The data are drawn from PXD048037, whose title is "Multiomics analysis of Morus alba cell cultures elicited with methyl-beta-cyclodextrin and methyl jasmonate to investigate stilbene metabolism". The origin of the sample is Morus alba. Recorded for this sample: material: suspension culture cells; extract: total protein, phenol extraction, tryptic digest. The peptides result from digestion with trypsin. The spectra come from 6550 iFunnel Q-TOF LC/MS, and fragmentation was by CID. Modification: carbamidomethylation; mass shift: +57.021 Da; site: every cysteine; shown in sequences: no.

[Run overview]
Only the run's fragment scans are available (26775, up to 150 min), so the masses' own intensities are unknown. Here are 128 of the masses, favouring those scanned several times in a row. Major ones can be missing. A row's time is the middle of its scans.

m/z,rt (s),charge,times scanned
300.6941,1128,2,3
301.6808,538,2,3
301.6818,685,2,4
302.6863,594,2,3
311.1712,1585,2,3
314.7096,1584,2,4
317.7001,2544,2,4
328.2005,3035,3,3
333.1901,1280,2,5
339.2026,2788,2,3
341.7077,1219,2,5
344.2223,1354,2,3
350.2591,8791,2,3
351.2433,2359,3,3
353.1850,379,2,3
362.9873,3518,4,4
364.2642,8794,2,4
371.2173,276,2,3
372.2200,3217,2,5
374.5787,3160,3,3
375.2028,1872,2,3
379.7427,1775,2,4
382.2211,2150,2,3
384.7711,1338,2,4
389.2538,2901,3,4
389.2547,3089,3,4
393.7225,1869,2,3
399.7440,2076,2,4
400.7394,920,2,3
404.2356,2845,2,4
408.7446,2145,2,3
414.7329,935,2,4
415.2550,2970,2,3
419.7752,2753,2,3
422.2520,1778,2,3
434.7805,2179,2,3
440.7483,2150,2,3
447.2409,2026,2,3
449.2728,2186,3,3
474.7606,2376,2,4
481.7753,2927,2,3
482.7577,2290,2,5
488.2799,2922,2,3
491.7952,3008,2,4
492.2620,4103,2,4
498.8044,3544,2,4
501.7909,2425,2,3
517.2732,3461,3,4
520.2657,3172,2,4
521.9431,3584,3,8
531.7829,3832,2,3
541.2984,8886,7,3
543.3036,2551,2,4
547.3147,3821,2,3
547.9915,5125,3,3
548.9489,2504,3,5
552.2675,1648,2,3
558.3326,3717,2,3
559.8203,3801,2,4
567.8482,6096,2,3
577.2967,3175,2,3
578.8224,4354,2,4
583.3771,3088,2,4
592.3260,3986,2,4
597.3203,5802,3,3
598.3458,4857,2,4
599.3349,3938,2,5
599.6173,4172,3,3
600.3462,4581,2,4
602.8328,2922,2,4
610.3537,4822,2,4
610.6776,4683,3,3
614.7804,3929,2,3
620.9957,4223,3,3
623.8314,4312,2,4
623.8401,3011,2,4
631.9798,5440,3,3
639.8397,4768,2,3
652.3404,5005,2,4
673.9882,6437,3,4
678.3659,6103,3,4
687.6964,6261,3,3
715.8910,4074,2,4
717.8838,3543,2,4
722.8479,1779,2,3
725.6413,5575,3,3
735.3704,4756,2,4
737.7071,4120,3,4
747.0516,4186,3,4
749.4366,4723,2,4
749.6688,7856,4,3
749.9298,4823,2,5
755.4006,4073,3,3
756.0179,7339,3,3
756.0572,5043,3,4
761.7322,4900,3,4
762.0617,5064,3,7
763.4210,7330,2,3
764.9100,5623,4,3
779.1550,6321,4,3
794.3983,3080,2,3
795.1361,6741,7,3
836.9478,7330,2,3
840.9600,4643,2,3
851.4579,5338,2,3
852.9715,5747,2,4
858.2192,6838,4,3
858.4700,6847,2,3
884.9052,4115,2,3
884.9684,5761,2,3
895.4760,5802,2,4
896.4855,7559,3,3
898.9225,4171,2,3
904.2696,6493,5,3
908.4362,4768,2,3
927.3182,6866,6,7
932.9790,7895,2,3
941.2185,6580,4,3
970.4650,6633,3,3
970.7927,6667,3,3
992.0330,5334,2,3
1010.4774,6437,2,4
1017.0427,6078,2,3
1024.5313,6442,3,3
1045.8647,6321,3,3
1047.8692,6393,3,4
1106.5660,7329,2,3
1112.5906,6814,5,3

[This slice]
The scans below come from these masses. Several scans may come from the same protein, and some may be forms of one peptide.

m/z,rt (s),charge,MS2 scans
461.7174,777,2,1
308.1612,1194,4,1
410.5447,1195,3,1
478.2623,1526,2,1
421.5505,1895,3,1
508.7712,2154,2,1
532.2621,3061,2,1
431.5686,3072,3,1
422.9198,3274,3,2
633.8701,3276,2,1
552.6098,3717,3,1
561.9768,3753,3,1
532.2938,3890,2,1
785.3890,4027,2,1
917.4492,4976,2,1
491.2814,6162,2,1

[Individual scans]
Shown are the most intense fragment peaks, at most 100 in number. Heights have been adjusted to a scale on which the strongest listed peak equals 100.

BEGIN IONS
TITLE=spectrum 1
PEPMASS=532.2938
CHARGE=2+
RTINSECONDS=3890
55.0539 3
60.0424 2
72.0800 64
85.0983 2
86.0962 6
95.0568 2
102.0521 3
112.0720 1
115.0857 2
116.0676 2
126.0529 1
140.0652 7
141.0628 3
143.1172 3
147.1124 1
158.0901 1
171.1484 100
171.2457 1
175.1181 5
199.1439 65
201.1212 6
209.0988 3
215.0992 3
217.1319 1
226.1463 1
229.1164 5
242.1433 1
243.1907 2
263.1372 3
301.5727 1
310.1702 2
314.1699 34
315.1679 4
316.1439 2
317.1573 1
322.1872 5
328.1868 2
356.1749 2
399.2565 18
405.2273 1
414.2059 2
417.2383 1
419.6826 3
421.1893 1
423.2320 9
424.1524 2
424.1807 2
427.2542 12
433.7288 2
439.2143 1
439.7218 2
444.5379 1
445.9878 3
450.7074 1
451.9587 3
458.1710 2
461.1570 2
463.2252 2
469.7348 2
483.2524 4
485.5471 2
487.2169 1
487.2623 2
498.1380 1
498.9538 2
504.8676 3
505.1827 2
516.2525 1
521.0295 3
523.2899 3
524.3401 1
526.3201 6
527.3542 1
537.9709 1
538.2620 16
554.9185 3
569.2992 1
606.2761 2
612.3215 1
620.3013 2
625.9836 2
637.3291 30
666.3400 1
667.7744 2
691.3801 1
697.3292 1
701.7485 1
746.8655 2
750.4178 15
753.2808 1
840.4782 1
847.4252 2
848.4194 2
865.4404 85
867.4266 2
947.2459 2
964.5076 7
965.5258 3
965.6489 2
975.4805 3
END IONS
Leading candidate: VVDIVDTFR
Conf.: confident
Protein: Translationally-controlled tumor protein homolog (L484_023512, W9RVE9, Morus notabilis)
Annotation: 171.1484 a2, 865.4404 y7, 199.1439 b2, 72.0800 imm. V, 314.1699 b3, 637.3291 y5, 399.2565 a4, 538.2620 y4, 750.4178 y6, 427.2542 b4, 423.2320 y3, 964.5076 y8, 86.0962 imm. L/I, 526.3201 b5, 201.1212 int DI-CO, 175.1181 y1, 229.1164 int DI, 322.1872 y2, 523.2899 parent-H2O²⁺, 328.1868 int VDI, 848.4194 y7-NH3, 620.3013 y5-NH3, 847.4252 y7-H2O, 158.0901 y1-NH3, 405.2273 y3-H2O

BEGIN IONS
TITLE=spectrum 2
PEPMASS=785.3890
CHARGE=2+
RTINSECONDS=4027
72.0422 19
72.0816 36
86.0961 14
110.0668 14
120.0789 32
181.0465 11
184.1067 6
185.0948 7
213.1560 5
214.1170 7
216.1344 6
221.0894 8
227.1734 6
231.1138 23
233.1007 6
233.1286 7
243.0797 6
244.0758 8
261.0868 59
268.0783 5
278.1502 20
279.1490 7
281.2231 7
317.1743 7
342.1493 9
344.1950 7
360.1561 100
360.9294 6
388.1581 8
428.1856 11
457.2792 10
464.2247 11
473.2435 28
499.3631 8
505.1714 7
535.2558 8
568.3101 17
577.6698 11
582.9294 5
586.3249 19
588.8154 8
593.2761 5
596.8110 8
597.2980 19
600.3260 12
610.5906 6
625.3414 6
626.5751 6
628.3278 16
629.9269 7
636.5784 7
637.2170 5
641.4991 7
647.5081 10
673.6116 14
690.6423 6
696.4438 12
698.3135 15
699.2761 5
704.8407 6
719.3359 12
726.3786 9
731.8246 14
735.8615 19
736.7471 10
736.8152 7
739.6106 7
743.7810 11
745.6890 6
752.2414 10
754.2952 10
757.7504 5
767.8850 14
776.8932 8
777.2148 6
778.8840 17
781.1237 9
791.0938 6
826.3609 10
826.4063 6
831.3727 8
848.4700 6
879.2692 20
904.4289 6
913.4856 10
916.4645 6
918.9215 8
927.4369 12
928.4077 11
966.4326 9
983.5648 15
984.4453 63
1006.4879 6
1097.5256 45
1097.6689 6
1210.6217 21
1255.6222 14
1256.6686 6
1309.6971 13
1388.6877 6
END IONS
Leading candidate: EMVILGTQYAGEMK
Conf.: confident
Protein: phosphoenolpyruvate carboxykinase (ATP) (L484_025529, W9RZL3, Morus notabilis)
Annotation: 360.1561 b3, 984.4453 y9, 261.0868 b2, 1097.5256 y10, 72.0816 imm. V, 473.2435 b4, 231.1138 int MV, 1210.6217 y11, 278.1502 y2, 597.2980 y11-NH3²⁺, 586.3249 b5, 568.3101 b5-H2O, 698.3135 y6, 86.0961 imm. L/I, 1309.6971 y12, 927.4369 y8, 464.2247 y4, 826.3609 y7, 726.3786 b7-H2O, 342.1493 b3-H2O, 966.4326 y9-H2O, 535.2558 y5, 596.8110 y11-H2O²⁺, 243.0797 b2-H2O, 227.1734 int IL, 625.3414 b6-H2O

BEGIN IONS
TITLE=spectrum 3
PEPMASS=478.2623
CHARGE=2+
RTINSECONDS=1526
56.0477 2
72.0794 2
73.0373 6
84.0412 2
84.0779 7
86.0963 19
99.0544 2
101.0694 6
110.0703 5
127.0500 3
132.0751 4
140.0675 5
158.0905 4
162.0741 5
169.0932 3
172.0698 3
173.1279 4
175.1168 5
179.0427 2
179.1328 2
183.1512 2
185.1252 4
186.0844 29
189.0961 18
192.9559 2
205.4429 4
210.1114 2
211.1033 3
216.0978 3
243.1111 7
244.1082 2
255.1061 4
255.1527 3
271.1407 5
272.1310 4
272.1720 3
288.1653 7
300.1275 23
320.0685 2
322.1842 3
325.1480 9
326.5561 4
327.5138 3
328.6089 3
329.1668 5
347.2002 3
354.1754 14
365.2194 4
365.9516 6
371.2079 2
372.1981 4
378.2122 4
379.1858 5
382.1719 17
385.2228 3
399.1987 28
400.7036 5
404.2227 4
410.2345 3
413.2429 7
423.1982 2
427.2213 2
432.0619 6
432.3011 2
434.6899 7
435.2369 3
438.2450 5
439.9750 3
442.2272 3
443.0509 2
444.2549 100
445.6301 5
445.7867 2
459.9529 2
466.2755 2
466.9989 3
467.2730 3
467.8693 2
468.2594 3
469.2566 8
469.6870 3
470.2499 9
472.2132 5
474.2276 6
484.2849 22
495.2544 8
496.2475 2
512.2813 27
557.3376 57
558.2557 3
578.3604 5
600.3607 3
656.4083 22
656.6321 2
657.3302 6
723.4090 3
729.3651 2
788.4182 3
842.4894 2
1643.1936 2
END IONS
Leading candidate: GQNVQRPR with an M+1 precursor
Conf.: leaning
Protein: RNA helicase (L484_007324, W9REH8, Morus notabilis), if the peptide is right
Annotation: 186.0844 b2, 399.1987 b4, 300.1275 b3, 382.1719 b4-NH3, 469.2566 parent-NH3²⁺, 101.0694 imm. Q, 175.1168 y1, 158.0905 a2, 272.1310 a3, 385.2228 y6²⁺, 272.1720 y2, 72.0794 imm. V

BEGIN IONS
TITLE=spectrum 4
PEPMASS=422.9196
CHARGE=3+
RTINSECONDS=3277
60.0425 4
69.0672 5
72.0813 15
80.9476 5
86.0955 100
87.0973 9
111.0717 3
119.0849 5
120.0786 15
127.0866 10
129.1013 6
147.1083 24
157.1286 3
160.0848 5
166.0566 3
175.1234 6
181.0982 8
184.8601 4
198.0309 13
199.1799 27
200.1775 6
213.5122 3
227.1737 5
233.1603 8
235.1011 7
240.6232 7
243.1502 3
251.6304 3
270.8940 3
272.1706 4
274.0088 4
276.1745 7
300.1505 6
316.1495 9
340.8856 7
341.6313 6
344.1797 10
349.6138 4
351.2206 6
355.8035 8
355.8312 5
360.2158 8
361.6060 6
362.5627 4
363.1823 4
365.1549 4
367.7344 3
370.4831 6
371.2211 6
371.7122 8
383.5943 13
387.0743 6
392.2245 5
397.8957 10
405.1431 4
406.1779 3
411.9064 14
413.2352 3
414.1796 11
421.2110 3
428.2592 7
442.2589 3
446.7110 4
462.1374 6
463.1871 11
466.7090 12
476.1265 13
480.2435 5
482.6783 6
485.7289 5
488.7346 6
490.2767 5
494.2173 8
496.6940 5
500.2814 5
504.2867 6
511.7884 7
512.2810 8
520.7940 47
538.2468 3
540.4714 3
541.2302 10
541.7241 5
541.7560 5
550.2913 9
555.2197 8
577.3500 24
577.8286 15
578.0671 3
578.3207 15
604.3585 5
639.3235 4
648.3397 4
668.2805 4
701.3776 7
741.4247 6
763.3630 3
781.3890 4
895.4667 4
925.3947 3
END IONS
Leading candidate: IIDAIHSGSLLK
Conf.: fairly confident
Protein: phosphoenolpyruvate carboxykinase (ATP) (L484_025529, W9RZL3, Morus notabilis)
Annotation: 86.0955 imm. L/I, 520.7940 y10²⁺, 199.1799 a2, 87.0973 imm. L/I+i, 512.2810 y10-NH3²⁺, 511.7884 y10-H2O²⁺, 371.2211 y7²⁺, 129.1013 y1-H2O, 741.4247 y7, 504.2867 b10²⁺, 227.1737 b2, 604.3585 y6, 413.2352 b4

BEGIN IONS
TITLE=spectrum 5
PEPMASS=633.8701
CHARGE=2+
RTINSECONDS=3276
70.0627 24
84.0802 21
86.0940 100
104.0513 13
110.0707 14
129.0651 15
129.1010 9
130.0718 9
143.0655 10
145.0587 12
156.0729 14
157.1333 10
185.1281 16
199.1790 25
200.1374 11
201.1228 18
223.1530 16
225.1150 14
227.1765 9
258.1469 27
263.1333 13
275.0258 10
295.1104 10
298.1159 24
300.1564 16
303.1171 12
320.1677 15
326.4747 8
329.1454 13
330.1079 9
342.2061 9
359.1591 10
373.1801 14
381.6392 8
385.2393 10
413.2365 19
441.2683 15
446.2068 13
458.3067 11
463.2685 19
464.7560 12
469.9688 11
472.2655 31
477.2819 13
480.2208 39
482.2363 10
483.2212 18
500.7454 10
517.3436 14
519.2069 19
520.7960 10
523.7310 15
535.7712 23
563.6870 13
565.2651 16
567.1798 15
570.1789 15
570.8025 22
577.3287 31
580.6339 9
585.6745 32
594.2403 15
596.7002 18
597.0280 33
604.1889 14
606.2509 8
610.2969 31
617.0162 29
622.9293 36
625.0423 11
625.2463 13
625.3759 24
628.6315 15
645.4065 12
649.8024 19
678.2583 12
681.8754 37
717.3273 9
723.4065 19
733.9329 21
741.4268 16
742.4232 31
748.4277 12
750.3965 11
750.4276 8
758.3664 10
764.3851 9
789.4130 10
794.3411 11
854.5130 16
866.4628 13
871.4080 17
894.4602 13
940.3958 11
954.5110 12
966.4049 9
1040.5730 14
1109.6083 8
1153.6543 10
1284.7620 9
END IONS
The same neutral mass as scan 4, at another charge and at about the same time. The peaks in common include that scan's b2, b4, y7 and y10²⁺.
Leading candidate: IIDAIHSGSLLK
Conf.: fairly confident
Protein: phosphoenolpyruvate carboxykinase (ATP) (L484_025529, W9RZL3, Morus notabilis)
Annotation: 86.0940 imm. L/I, 577.3287 y11²⁺, 258.1469 int GSL, 199.1790 a2, 84.0802 imm. K-NH3, 463.2685 y9²⁺, 413.2365 b4, 723.4065 y7-H2O, 854.5130 y8, 300.1564 int IDA, 741.4268 y7, 110.0707 imm. H, 1040.5730 y10, 517.3436 y5, 894.4602 b9, 520.7960 y10²⁺, 789.4130 b8-H2O, 1153.6543 y11, 129.1010 y1-H2O, 227.1765 b2, 342.2061 b3, 750.4276 b7

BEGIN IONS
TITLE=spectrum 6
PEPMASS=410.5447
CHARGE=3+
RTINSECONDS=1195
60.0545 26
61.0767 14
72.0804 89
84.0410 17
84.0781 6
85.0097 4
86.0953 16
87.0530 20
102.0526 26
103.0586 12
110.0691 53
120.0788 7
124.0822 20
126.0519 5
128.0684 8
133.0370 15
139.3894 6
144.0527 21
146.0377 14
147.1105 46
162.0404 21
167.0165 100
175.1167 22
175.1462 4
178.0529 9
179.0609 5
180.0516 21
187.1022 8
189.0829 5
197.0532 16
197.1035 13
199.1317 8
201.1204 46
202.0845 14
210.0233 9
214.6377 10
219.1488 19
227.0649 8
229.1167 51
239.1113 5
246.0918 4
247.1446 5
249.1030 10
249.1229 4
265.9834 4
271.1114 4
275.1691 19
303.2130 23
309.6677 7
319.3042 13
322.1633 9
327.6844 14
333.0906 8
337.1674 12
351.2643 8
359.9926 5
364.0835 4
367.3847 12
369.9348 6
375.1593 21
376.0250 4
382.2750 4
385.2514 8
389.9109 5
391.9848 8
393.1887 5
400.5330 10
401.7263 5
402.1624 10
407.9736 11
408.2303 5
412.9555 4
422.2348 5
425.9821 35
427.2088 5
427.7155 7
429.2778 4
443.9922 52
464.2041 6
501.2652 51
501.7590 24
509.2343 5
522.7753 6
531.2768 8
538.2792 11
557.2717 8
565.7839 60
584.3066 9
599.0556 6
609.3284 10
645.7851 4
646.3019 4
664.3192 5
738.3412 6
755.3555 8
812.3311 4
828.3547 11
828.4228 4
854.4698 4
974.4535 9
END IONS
Leading candidate: VEFVHEADKR
Conf.: leaning
Protein: RNA helicase (L484_007324, W9REH8, Morus notabilis), if the peptide is right
Annotation: 72.0804 imm. V, 565.7839 y9²⁺, 110.0691 imm. H, 229.1167 b2, 501.2652 y8²⁺, 201.1204 a2, 303.2130 y2, 175.1167 y1, 557.2717 y9-NH3²⁺, 309.6677 y5²⁺, 120.0788 imm. F, 738.3412 y6-NH3

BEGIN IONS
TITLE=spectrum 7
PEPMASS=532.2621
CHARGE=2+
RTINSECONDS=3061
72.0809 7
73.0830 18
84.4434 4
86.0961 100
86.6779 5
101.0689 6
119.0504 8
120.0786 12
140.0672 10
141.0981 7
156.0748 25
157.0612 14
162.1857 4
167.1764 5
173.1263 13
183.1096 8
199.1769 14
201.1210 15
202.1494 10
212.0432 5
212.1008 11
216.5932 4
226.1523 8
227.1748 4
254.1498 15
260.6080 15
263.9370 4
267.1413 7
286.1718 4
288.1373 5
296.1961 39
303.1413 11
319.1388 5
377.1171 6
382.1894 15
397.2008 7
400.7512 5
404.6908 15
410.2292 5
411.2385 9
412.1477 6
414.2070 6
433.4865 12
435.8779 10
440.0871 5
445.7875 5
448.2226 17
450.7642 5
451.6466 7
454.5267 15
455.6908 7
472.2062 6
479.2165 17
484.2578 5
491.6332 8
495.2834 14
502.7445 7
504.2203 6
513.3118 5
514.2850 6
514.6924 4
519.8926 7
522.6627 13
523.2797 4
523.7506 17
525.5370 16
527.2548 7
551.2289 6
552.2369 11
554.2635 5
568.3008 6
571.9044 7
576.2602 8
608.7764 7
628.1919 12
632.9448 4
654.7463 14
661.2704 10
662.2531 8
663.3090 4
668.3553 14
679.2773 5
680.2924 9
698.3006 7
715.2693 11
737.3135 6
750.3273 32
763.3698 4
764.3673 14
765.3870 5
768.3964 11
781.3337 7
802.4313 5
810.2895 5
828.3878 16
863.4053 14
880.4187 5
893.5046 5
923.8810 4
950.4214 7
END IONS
Leading candidate: LSLAQTMYH
Conf.: fairly confident
Protein: phosphoenolpyruvate carboxykinase (ATP) (L484_025529, W9RZL3, Morus notabilis)
Annotation: 86.0961 imm. L/I, 296.1961 b3-H2O, 750.3273 y6, 156.0748 y1, 523.7506 parent-NH3²⁺, 201.1210 b2, 495.2834 b5-H2O, 863.4053 y7, 173.1263 a2, 661.2704 y5-H2O, 662.2531 y5-NH3, 183.1096 b2-H2O, 950.4214 y8, 101.0689 imm. Q, 551.2289 y4, 679.2773 y5, 513.3118 b5, 319.1388 y2

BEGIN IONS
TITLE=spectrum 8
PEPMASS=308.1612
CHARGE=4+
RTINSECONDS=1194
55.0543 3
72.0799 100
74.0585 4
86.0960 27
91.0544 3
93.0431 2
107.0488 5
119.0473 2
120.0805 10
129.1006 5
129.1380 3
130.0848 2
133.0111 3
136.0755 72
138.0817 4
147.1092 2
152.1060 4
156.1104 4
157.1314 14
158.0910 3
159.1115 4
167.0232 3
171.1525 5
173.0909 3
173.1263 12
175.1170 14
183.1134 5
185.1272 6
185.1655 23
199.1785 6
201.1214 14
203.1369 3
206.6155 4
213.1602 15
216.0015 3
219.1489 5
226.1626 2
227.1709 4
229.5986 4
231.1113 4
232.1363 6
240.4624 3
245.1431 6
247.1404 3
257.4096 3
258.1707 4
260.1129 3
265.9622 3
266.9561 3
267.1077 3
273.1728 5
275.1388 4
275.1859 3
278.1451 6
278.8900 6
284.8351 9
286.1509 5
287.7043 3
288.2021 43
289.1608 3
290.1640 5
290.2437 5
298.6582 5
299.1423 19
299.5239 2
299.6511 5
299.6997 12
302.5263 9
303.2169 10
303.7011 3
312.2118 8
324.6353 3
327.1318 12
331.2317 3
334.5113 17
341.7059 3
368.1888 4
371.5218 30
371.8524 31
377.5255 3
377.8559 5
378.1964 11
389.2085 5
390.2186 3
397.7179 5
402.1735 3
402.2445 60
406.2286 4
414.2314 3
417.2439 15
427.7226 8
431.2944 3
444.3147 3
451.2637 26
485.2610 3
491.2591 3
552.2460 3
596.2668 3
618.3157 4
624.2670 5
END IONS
Leading candidate: VEFVHEADKR
Conf.: confident
Protein: RNA helicase (L484_007324, W9REH8, Morus notabilis)
Annotation: 72.0799 imm. V, 334.5113 y8³⁺, 201.1214 a2, 175.1170 y1, 378.1964 y6²⁺, 120.0805 imm. F, 303.2169 y2, 427.7226 y7²⁺, 245.1431 y4²⁺, 618.3157 y5, 377.5255 y9³⁺, 158.0910 y1-NH3

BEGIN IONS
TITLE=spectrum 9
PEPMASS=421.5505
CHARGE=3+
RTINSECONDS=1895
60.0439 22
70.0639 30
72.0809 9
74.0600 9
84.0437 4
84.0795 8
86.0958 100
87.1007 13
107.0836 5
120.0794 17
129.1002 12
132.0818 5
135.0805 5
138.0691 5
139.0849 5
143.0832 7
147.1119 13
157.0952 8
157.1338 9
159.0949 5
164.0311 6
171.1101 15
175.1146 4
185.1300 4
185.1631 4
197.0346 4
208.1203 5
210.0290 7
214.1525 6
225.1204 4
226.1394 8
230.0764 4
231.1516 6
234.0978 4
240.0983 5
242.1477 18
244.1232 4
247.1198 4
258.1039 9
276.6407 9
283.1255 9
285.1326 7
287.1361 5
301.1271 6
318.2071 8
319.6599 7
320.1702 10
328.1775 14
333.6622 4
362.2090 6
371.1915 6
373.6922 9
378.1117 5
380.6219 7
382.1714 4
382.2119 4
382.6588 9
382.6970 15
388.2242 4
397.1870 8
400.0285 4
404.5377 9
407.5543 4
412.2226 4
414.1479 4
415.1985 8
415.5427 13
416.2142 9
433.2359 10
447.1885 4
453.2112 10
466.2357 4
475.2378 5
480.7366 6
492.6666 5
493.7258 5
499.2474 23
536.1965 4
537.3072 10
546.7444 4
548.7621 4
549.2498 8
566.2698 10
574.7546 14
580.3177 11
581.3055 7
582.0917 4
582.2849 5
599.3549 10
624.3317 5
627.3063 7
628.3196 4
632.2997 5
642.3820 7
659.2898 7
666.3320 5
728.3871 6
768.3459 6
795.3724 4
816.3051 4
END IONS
Leading candidate: LQEQPSFDK[Carbamyl]K
Conf.: fairly confident
Protein: Translationally-controlled tumor protein homolog (L484_023512, W9RVE9, Morus notabilis)
Annotation: 86.0958 imm. L/I, 70.0639 imm. P, 499.2474 b4, 60.0439 imm. S, 242.1477 b2, 120.0794 imm. F, 382.6970 y6²⁺, 87.1007 imm. L/I+i, 147.1119 y1, 415.5427 parent-H2O³⁺, 129.1002 y1-H2O, 580.3177 y4, 566.2698 y9-H2O²⁺, 433.2359 y3, 74.0600 y1²⁺, 416.2142 y3-NH3, 373.6922 y6-H2O²⁺, 84.0795 imm. K-NH3, 318.2071 y2, 371.1915 b3, 214.1525 a2, 208.1203 y3-H2O²⁺, 84.0437 imm. E-H2O, 225.1204 b2-NH3

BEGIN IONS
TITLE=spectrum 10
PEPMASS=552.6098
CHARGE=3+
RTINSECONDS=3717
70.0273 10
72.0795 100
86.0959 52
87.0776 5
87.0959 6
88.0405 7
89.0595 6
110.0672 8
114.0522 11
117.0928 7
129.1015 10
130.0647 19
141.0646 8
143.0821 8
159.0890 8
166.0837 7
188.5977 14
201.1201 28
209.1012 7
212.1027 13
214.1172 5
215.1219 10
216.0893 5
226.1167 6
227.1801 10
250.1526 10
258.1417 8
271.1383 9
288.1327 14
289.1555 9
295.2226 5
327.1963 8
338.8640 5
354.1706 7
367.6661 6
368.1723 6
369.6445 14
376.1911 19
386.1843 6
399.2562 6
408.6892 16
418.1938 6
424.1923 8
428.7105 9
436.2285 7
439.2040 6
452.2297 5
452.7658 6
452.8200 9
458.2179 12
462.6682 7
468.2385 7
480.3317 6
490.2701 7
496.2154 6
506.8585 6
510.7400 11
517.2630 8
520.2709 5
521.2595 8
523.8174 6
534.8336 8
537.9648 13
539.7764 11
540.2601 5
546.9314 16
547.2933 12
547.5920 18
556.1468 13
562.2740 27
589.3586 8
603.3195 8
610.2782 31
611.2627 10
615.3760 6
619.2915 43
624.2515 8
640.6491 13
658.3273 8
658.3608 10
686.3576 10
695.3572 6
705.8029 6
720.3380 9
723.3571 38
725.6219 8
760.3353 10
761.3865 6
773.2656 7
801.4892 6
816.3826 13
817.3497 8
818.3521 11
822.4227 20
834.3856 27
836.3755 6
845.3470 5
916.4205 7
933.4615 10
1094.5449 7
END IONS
Leading candidate: HGATGWLVNTGWSGGR
Conf.: confident
Protein: phosphoenolpyruvate carboxykinase (ATP) (L484_025529, W9RZL3, Morus notabilis)
Annotation: 72.0795 imm. V, 86.0959 imm. L/I, 619.2915 y6, 723.3571 b7, 610.2782 b6, 834.3856 y8, 562.2740 y5, 822.4227 b8, 376.1911 y4, 546.9314 parent-NH3³⁺, 408.6892 y8-H2O²⁺, 188.5977 y4²⁺, 816.3826 y8-H2O, 458.2179 y9-H2O²⁺, 510.7400 b10-NH3²⁺, 933.4615 y9, 720.3380 y7, 817.3497 y8-NH3, 424.1923 b5, 159.0890 imm. W, 1094.5449 b11, 916.4205 y9-NH3, 695.3572 a7, 214.1172 int VN

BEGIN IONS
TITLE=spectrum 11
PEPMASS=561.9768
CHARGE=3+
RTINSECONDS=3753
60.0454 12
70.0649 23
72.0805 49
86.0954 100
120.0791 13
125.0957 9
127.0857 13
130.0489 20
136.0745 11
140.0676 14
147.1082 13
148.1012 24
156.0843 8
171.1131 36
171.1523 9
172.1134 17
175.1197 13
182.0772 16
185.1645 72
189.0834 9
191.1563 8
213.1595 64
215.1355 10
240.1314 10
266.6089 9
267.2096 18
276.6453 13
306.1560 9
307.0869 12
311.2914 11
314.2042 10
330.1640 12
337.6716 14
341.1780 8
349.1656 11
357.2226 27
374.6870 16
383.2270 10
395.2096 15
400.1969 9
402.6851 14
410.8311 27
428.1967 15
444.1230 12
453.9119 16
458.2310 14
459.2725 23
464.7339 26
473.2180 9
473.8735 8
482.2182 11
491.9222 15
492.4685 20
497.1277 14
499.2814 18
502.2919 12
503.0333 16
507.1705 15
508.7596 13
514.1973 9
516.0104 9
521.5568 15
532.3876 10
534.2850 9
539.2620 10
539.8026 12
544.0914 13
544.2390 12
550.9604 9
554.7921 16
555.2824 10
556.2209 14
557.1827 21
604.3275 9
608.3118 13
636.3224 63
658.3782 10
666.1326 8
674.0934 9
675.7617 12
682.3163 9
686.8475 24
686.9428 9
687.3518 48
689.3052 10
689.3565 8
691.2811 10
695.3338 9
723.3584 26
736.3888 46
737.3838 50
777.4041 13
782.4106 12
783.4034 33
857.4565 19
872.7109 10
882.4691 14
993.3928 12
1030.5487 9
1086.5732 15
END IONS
Leading candidate: IVVTGGAGFVGSHLVDR
Conf.: confident
Protein: UDP-glucuronic acid decarboxylase 1 (L484_023505, W9R6L7, Morus notabilis)
Annotation: 86.0954 imm. L/I, 185.1645 a2, 213.1595 b2, 636.3224 y13²⁺, 72.0805 imm. V, 736.3888 y15²⁺, 783.4034 y7, 686.8475 y14²⁺, 1086.5732 y10, 882.4691 y8, 458.2310 y14³⁺, 777.4041 y16-NH3²⁺, 175.1197 y1, 120.0791 imm. F, 502.2919 y4

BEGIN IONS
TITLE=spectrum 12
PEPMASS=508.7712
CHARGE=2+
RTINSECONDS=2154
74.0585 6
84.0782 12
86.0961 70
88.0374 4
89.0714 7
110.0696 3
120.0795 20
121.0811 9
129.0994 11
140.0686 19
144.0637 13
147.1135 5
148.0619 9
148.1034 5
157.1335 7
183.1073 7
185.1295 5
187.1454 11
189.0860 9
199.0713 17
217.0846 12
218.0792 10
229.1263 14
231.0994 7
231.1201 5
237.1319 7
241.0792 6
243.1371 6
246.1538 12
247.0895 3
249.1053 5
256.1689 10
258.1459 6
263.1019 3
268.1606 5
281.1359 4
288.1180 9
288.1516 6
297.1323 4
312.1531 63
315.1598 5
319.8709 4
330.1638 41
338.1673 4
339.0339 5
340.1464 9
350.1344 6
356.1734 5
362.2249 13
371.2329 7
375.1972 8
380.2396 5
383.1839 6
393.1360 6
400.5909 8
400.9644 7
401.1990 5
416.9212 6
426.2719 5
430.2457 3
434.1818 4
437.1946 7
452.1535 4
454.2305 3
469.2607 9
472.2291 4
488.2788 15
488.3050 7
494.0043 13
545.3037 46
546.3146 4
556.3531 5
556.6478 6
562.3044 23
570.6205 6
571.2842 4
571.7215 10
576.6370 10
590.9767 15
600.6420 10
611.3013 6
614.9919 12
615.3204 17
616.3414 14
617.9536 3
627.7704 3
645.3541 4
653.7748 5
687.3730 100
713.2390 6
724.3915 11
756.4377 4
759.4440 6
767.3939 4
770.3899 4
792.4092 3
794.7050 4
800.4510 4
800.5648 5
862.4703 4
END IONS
Leading candidate: DTIAAGIEAR
Conf.: confident
Protein: alanine transaminase (L484_017993, W9RA79, Morus notabilis)
Annotation: 687.3730 y7, 86.0961 imm. L/I, 312.1531 b3-H2O, 545.3037 y5, 330.1638 b3, 199.0713 b2-H2O, 488.2788 y4, 229.1263 y2-NH3, 616.3414 y6, 217.0846 b2, 246.1538 y2, 189.0860 a2, 375.1972 y3, 74.0585 imm. T, 383.1839 b4-H2O, 401.1990 b4, 472.2291 b5, 88.0374 a1, 800.4510 y8, 454.2305 b5-H2O

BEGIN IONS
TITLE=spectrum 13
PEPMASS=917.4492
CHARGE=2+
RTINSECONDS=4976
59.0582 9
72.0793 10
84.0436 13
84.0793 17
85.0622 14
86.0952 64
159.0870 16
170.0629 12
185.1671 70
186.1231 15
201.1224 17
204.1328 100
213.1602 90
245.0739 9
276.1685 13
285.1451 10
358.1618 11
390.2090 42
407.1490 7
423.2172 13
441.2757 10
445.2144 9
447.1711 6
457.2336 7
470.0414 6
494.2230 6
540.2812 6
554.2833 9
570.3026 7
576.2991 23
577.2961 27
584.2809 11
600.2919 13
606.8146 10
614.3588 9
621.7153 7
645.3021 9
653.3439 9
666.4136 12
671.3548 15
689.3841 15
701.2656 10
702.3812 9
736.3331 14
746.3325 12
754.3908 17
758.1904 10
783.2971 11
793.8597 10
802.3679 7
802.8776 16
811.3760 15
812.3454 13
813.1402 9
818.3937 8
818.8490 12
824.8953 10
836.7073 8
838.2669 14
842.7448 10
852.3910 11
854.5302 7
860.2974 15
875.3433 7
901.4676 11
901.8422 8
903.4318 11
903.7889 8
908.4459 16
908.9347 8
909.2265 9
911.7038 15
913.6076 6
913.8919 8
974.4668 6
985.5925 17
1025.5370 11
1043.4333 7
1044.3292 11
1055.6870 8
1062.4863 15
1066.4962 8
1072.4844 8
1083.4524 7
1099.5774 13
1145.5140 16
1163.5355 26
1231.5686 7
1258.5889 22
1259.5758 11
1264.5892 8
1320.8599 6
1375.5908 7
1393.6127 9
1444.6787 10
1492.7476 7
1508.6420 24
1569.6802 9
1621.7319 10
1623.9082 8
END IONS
Leading candidate: IVIDETTEDELWWGK
Conf.: confident
Protein: phosphoenolpyruvate carboxykinase (ATP) (L484_025529, W9RZL3, Morus notabilis)
Annotation: 204.1328 y2, 213.1602 b2, 185.1671 a2, 86.0952 imm. L/I, 390.2090 y3, 1163.5355 y9, 1508.6420 y12, 576.2991 y4, 1258.5889 b11, 754.3908 b7-H2O, 84.0793 imm. K-NH3, 1145.5140 b10, 908.4459 parent-H2O²⁺, 811.3760 y13²⁺, 689.3841 y5, 671.3548 b6, 1062.4863 y8, 186.1231 y2-H2O, 84.0436 imm. E-H2O, 852.3910 y14-NH3²⁺, 358.1618 int IDE, 901.4676 b8, 1444.6787 b12, 1621.7319 y13, 441.2757 b4, 72.0793 imm. V, 653.3439 b6-H2O, 245.0739 int DE, 1393.6127 y11, 908.9347 parent-NH3²⁺, 1264.5892 y10, 570.3026 b5, 1375.5908 y11-H2O, 802.3679 y13-H2O²⁺, 447.1711 int DETT

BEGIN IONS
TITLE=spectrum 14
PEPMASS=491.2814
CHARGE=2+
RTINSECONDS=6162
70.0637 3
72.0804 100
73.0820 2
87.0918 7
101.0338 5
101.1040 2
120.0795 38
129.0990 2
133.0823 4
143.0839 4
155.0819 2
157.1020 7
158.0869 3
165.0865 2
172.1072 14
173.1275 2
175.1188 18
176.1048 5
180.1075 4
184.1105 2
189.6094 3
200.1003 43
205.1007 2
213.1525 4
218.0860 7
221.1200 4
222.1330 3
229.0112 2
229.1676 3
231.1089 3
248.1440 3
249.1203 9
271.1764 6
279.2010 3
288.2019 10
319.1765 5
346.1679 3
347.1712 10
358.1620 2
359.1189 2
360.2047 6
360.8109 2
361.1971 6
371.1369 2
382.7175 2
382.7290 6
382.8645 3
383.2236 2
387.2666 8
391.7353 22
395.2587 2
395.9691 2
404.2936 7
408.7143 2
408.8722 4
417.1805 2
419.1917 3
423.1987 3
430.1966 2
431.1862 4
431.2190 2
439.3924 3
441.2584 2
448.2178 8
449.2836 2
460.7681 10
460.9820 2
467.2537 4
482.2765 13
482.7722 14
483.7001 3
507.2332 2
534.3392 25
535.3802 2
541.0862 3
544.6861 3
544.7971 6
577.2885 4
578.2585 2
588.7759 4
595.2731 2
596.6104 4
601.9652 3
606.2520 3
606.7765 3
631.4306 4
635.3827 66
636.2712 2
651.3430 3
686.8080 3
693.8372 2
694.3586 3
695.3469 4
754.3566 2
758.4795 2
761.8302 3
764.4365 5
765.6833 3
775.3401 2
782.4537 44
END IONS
Leading candidate: [Carbamyl]-GVFTFVLR
Conf.: leaning
Protein: 60S acidic ribosomal protein P3-2 (L484_009210, W9SDZ4, Morus notabilis), if the peptide is right
Annotation: 72.0804 imm. V, 635.3827 y5, 782.4537 y6, 200.1003 b2, 120.0795 imm. F, 534.3392 y4, 391.7353 y6²⁺, 175.1188 y1, 172.1072 a2, 482.7722 parent-NH3²⁺, 482.2765 parent-H2O²⁺, 347.1712 b3, 288.2019 y2, 249.1203 int FT, 448.2178 b4, 387.2666 y3, 382.7290 y6-H2O²⁺, 271.1764 y2-NH3, 319.1765 a3, 101.0338 b1, 764.4365 y6-H2O, 577.2885 b5-H2O, 694.3586 b6, 383.2236 y6-NH3²⁺, 441.2584 y7²⁺

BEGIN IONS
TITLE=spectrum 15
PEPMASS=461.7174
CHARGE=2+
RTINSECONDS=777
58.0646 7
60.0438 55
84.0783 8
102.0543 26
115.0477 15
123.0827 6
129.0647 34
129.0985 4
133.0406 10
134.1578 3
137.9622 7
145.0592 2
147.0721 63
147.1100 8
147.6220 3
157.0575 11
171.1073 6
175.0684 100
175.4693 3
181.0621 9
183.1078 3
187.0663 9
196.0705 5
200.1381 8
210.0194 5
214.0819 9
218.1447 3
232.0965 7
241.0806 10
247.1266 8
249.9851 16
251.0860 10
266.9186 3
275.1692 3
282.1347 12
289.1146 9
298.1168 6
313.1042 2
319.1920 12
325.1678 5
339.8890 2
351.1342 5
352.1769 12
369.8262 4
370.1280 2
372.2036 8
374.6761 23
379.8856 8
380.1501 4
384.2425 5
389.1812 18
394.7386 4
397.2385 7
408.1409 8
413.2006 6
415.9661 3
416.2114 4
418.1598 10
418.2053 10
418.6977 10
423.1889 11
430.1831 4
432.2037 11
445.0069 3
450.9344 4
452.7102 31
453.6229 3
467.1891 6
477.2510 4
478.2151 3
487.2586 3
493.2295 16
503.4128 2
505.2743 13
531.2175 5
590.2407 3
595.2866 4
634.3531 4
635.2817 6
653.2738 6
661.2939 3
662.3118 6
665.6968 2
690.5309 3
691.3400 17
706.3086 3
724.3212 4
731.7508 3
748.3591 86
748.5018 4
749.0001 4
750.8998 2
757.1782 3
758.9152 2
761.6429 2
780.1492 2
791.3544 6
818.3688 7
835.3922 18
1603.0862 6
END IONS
Leading candidate: SSGGEWTAK
Conf.: confident
Protein: 60S acidic ribosomal protein P3-2 (L484_009210, W9SDZ4, Morus notabilis)
Annotation: 175.0684 b2, 748.3591 y7, 60.0438 a1, 452.7102 parent-H2O²⁺, 102.0543 imm. E, 835.3922 y8, 691.3400 y6, 505.2743 y4, 319.1920 y3, 418.1598 b5, 418.2053 y8²⁺, 289.1146 b4, 214.0819 b3-H2O, 200.1381 y2-H2O, 147.1100 y1, 232.0965 b3, 818.3688 y8-NH3, 487.2586 y4-H2O

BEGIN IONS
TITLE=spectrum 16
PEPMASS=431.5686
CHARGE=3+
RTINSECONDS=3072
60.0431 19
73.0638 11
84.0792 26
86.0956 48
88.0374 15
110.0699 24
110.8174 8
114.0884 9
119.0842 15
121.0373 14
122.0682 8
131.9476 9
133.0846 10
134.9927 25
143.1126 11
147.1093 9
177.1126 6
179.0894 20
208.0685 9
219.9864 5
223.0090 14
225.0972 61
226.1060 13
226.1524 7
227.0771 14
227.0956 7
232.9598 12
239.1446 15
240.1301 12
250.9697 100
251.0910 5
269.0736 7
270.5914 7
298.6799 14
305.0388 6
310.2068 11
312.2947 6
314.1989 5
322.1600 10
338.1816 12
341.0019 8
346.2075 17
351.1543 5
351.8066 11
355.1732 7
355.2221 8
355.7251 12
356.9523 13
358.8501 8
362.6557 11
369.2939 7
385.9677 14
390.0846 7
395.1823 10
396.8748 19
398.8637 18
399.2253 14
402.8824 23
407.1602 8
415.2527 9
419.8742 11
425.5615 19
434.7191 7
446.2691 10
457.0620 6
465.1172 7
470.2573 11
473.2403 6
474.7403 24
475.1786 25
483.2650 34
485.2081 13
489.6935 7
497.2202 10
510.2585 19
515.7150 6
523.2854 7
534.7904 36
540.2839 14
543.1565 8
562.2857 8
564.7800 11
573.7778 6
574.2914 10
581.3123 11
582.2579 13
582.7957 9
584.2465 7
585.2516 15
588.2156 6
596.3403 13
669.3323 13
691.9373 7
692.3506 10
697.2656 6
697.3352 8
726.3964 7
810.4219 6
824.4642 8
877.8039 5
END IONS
Leading candidate: SHLMDLLHAQK
Conf.: fairly confident
Protein: RNA helicase (L484_007324, W9REH8, Morus notabilis)
Annotation: 225.0972 b2, 86.0956 imm. L/I, 534.7904 y9²⁺, 483.2650 y4, 84.0792 imm. K-NH3, 110.0699 imm. H, 425.5615 parent-H2O³⁺, 60.0431 imm. S, 346.2075 y3, 298.6799 y5²⁺, 226.1060 b4-H2O²⁺, 596.3403 y5, 669.3323 a6, 338.1816 b3, 564.7800 b10-H2O²⁺, 497.2202 int HLMD, 355.2221 y6²⁺, 824.4642 y7, 697.3352 b6, 584.2465 b5, 473.2403 int LMDL, 810.4219 b7

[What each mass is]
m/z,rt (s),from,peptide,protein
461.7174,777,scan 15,SSGGEWTAK,60S acidic ribosomal protein P3-2 (W9SDZ4)
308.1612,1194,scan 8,VEFVHEADKR,RNA helicase (W9REH8)
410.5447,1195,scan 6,VEFVHEADKR (uncertain),"RNA helicase (W9REH8), if the peptide is right"
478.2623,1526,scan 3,GQNVQRPR with an M+1 precursor (uncertain),"RNA helicase (W9REH8), if the peptide is right"
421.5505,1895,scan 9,LQEQPSFDK[Carbamyl]K,Translationally-controlled tumor protein homolog (W9RVE9)
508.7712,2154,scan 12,DTIAAGIEAR,alanine transaminase (W9RA79)
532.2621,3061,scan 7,LSLAQTMYH,phosphoenolpyruvate carboxykinase (ATP) (W9RZL3)
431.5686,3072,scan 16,SHLMDLLHAQK,RNA helicase (W9REH8)
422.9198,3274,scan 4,IIDAIHSGSLLK,phosphoenolpyruvate carboxykinase (ATP) (W9RZL3)
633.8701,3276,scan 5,IIDAIHSGSLLK,phosphoenolpyruvate carboxykinase (ATP) (W9RZL3)
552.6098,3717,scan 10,HGATGWLVNTGWSGGR,phosphoenolpyruvate carboxykinase (ATP) (W9RZL3)
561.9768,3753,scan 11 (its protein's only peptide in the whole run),IVVTGGAGFVGSHLVDR,UDP-glucuronic acid decarboxylase 1 (W9R6L7) (rests on one peptide)
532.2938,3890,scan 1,VVDIVDTFR,Translationally-controlled tumor protein homolog (W9RVE9)
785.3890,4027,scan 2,EMVILGTQYAGEMK,phosphoenolpyruvate carboxykinase (ATP) (W9RZL3)
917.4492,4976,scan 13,IVIDETTEDELWWGK,phosphoenolpyruvate carboxykinase (ATP) (W9RZL3)
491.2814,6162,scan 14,[Carbamyl]-GVFTFVLR (uncertain),"60S acidic ribosomal protein P3-2 (W9SDZ4), if the peptide is right"

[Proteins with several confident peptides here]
- Scans 1 and 9: 2 peptides of Translationally-controlled tumor protein homolog (L484_023512, W9RVE9, Morus notabilis). These scans cover residues 67-85 of its 168 residues.
- Scans 2, 4, 5, 7, 10 and 13: 5 peptides of phosphoenolpyruvate carboxykinase (ATP) (L484_025529, W9RZL3, Morus notabilis). These scans cover residues 192-206, 316-329, 491-499, 549-564 and 579-590 of its 667 residues.
- Scans 8 and 16: 2 peptides of RNA helicase (L484_007324, W9REH8, Morus notabilis). These scans cover residues 377-397 of its 612 residues. Scans 3 and 6 may belong here too.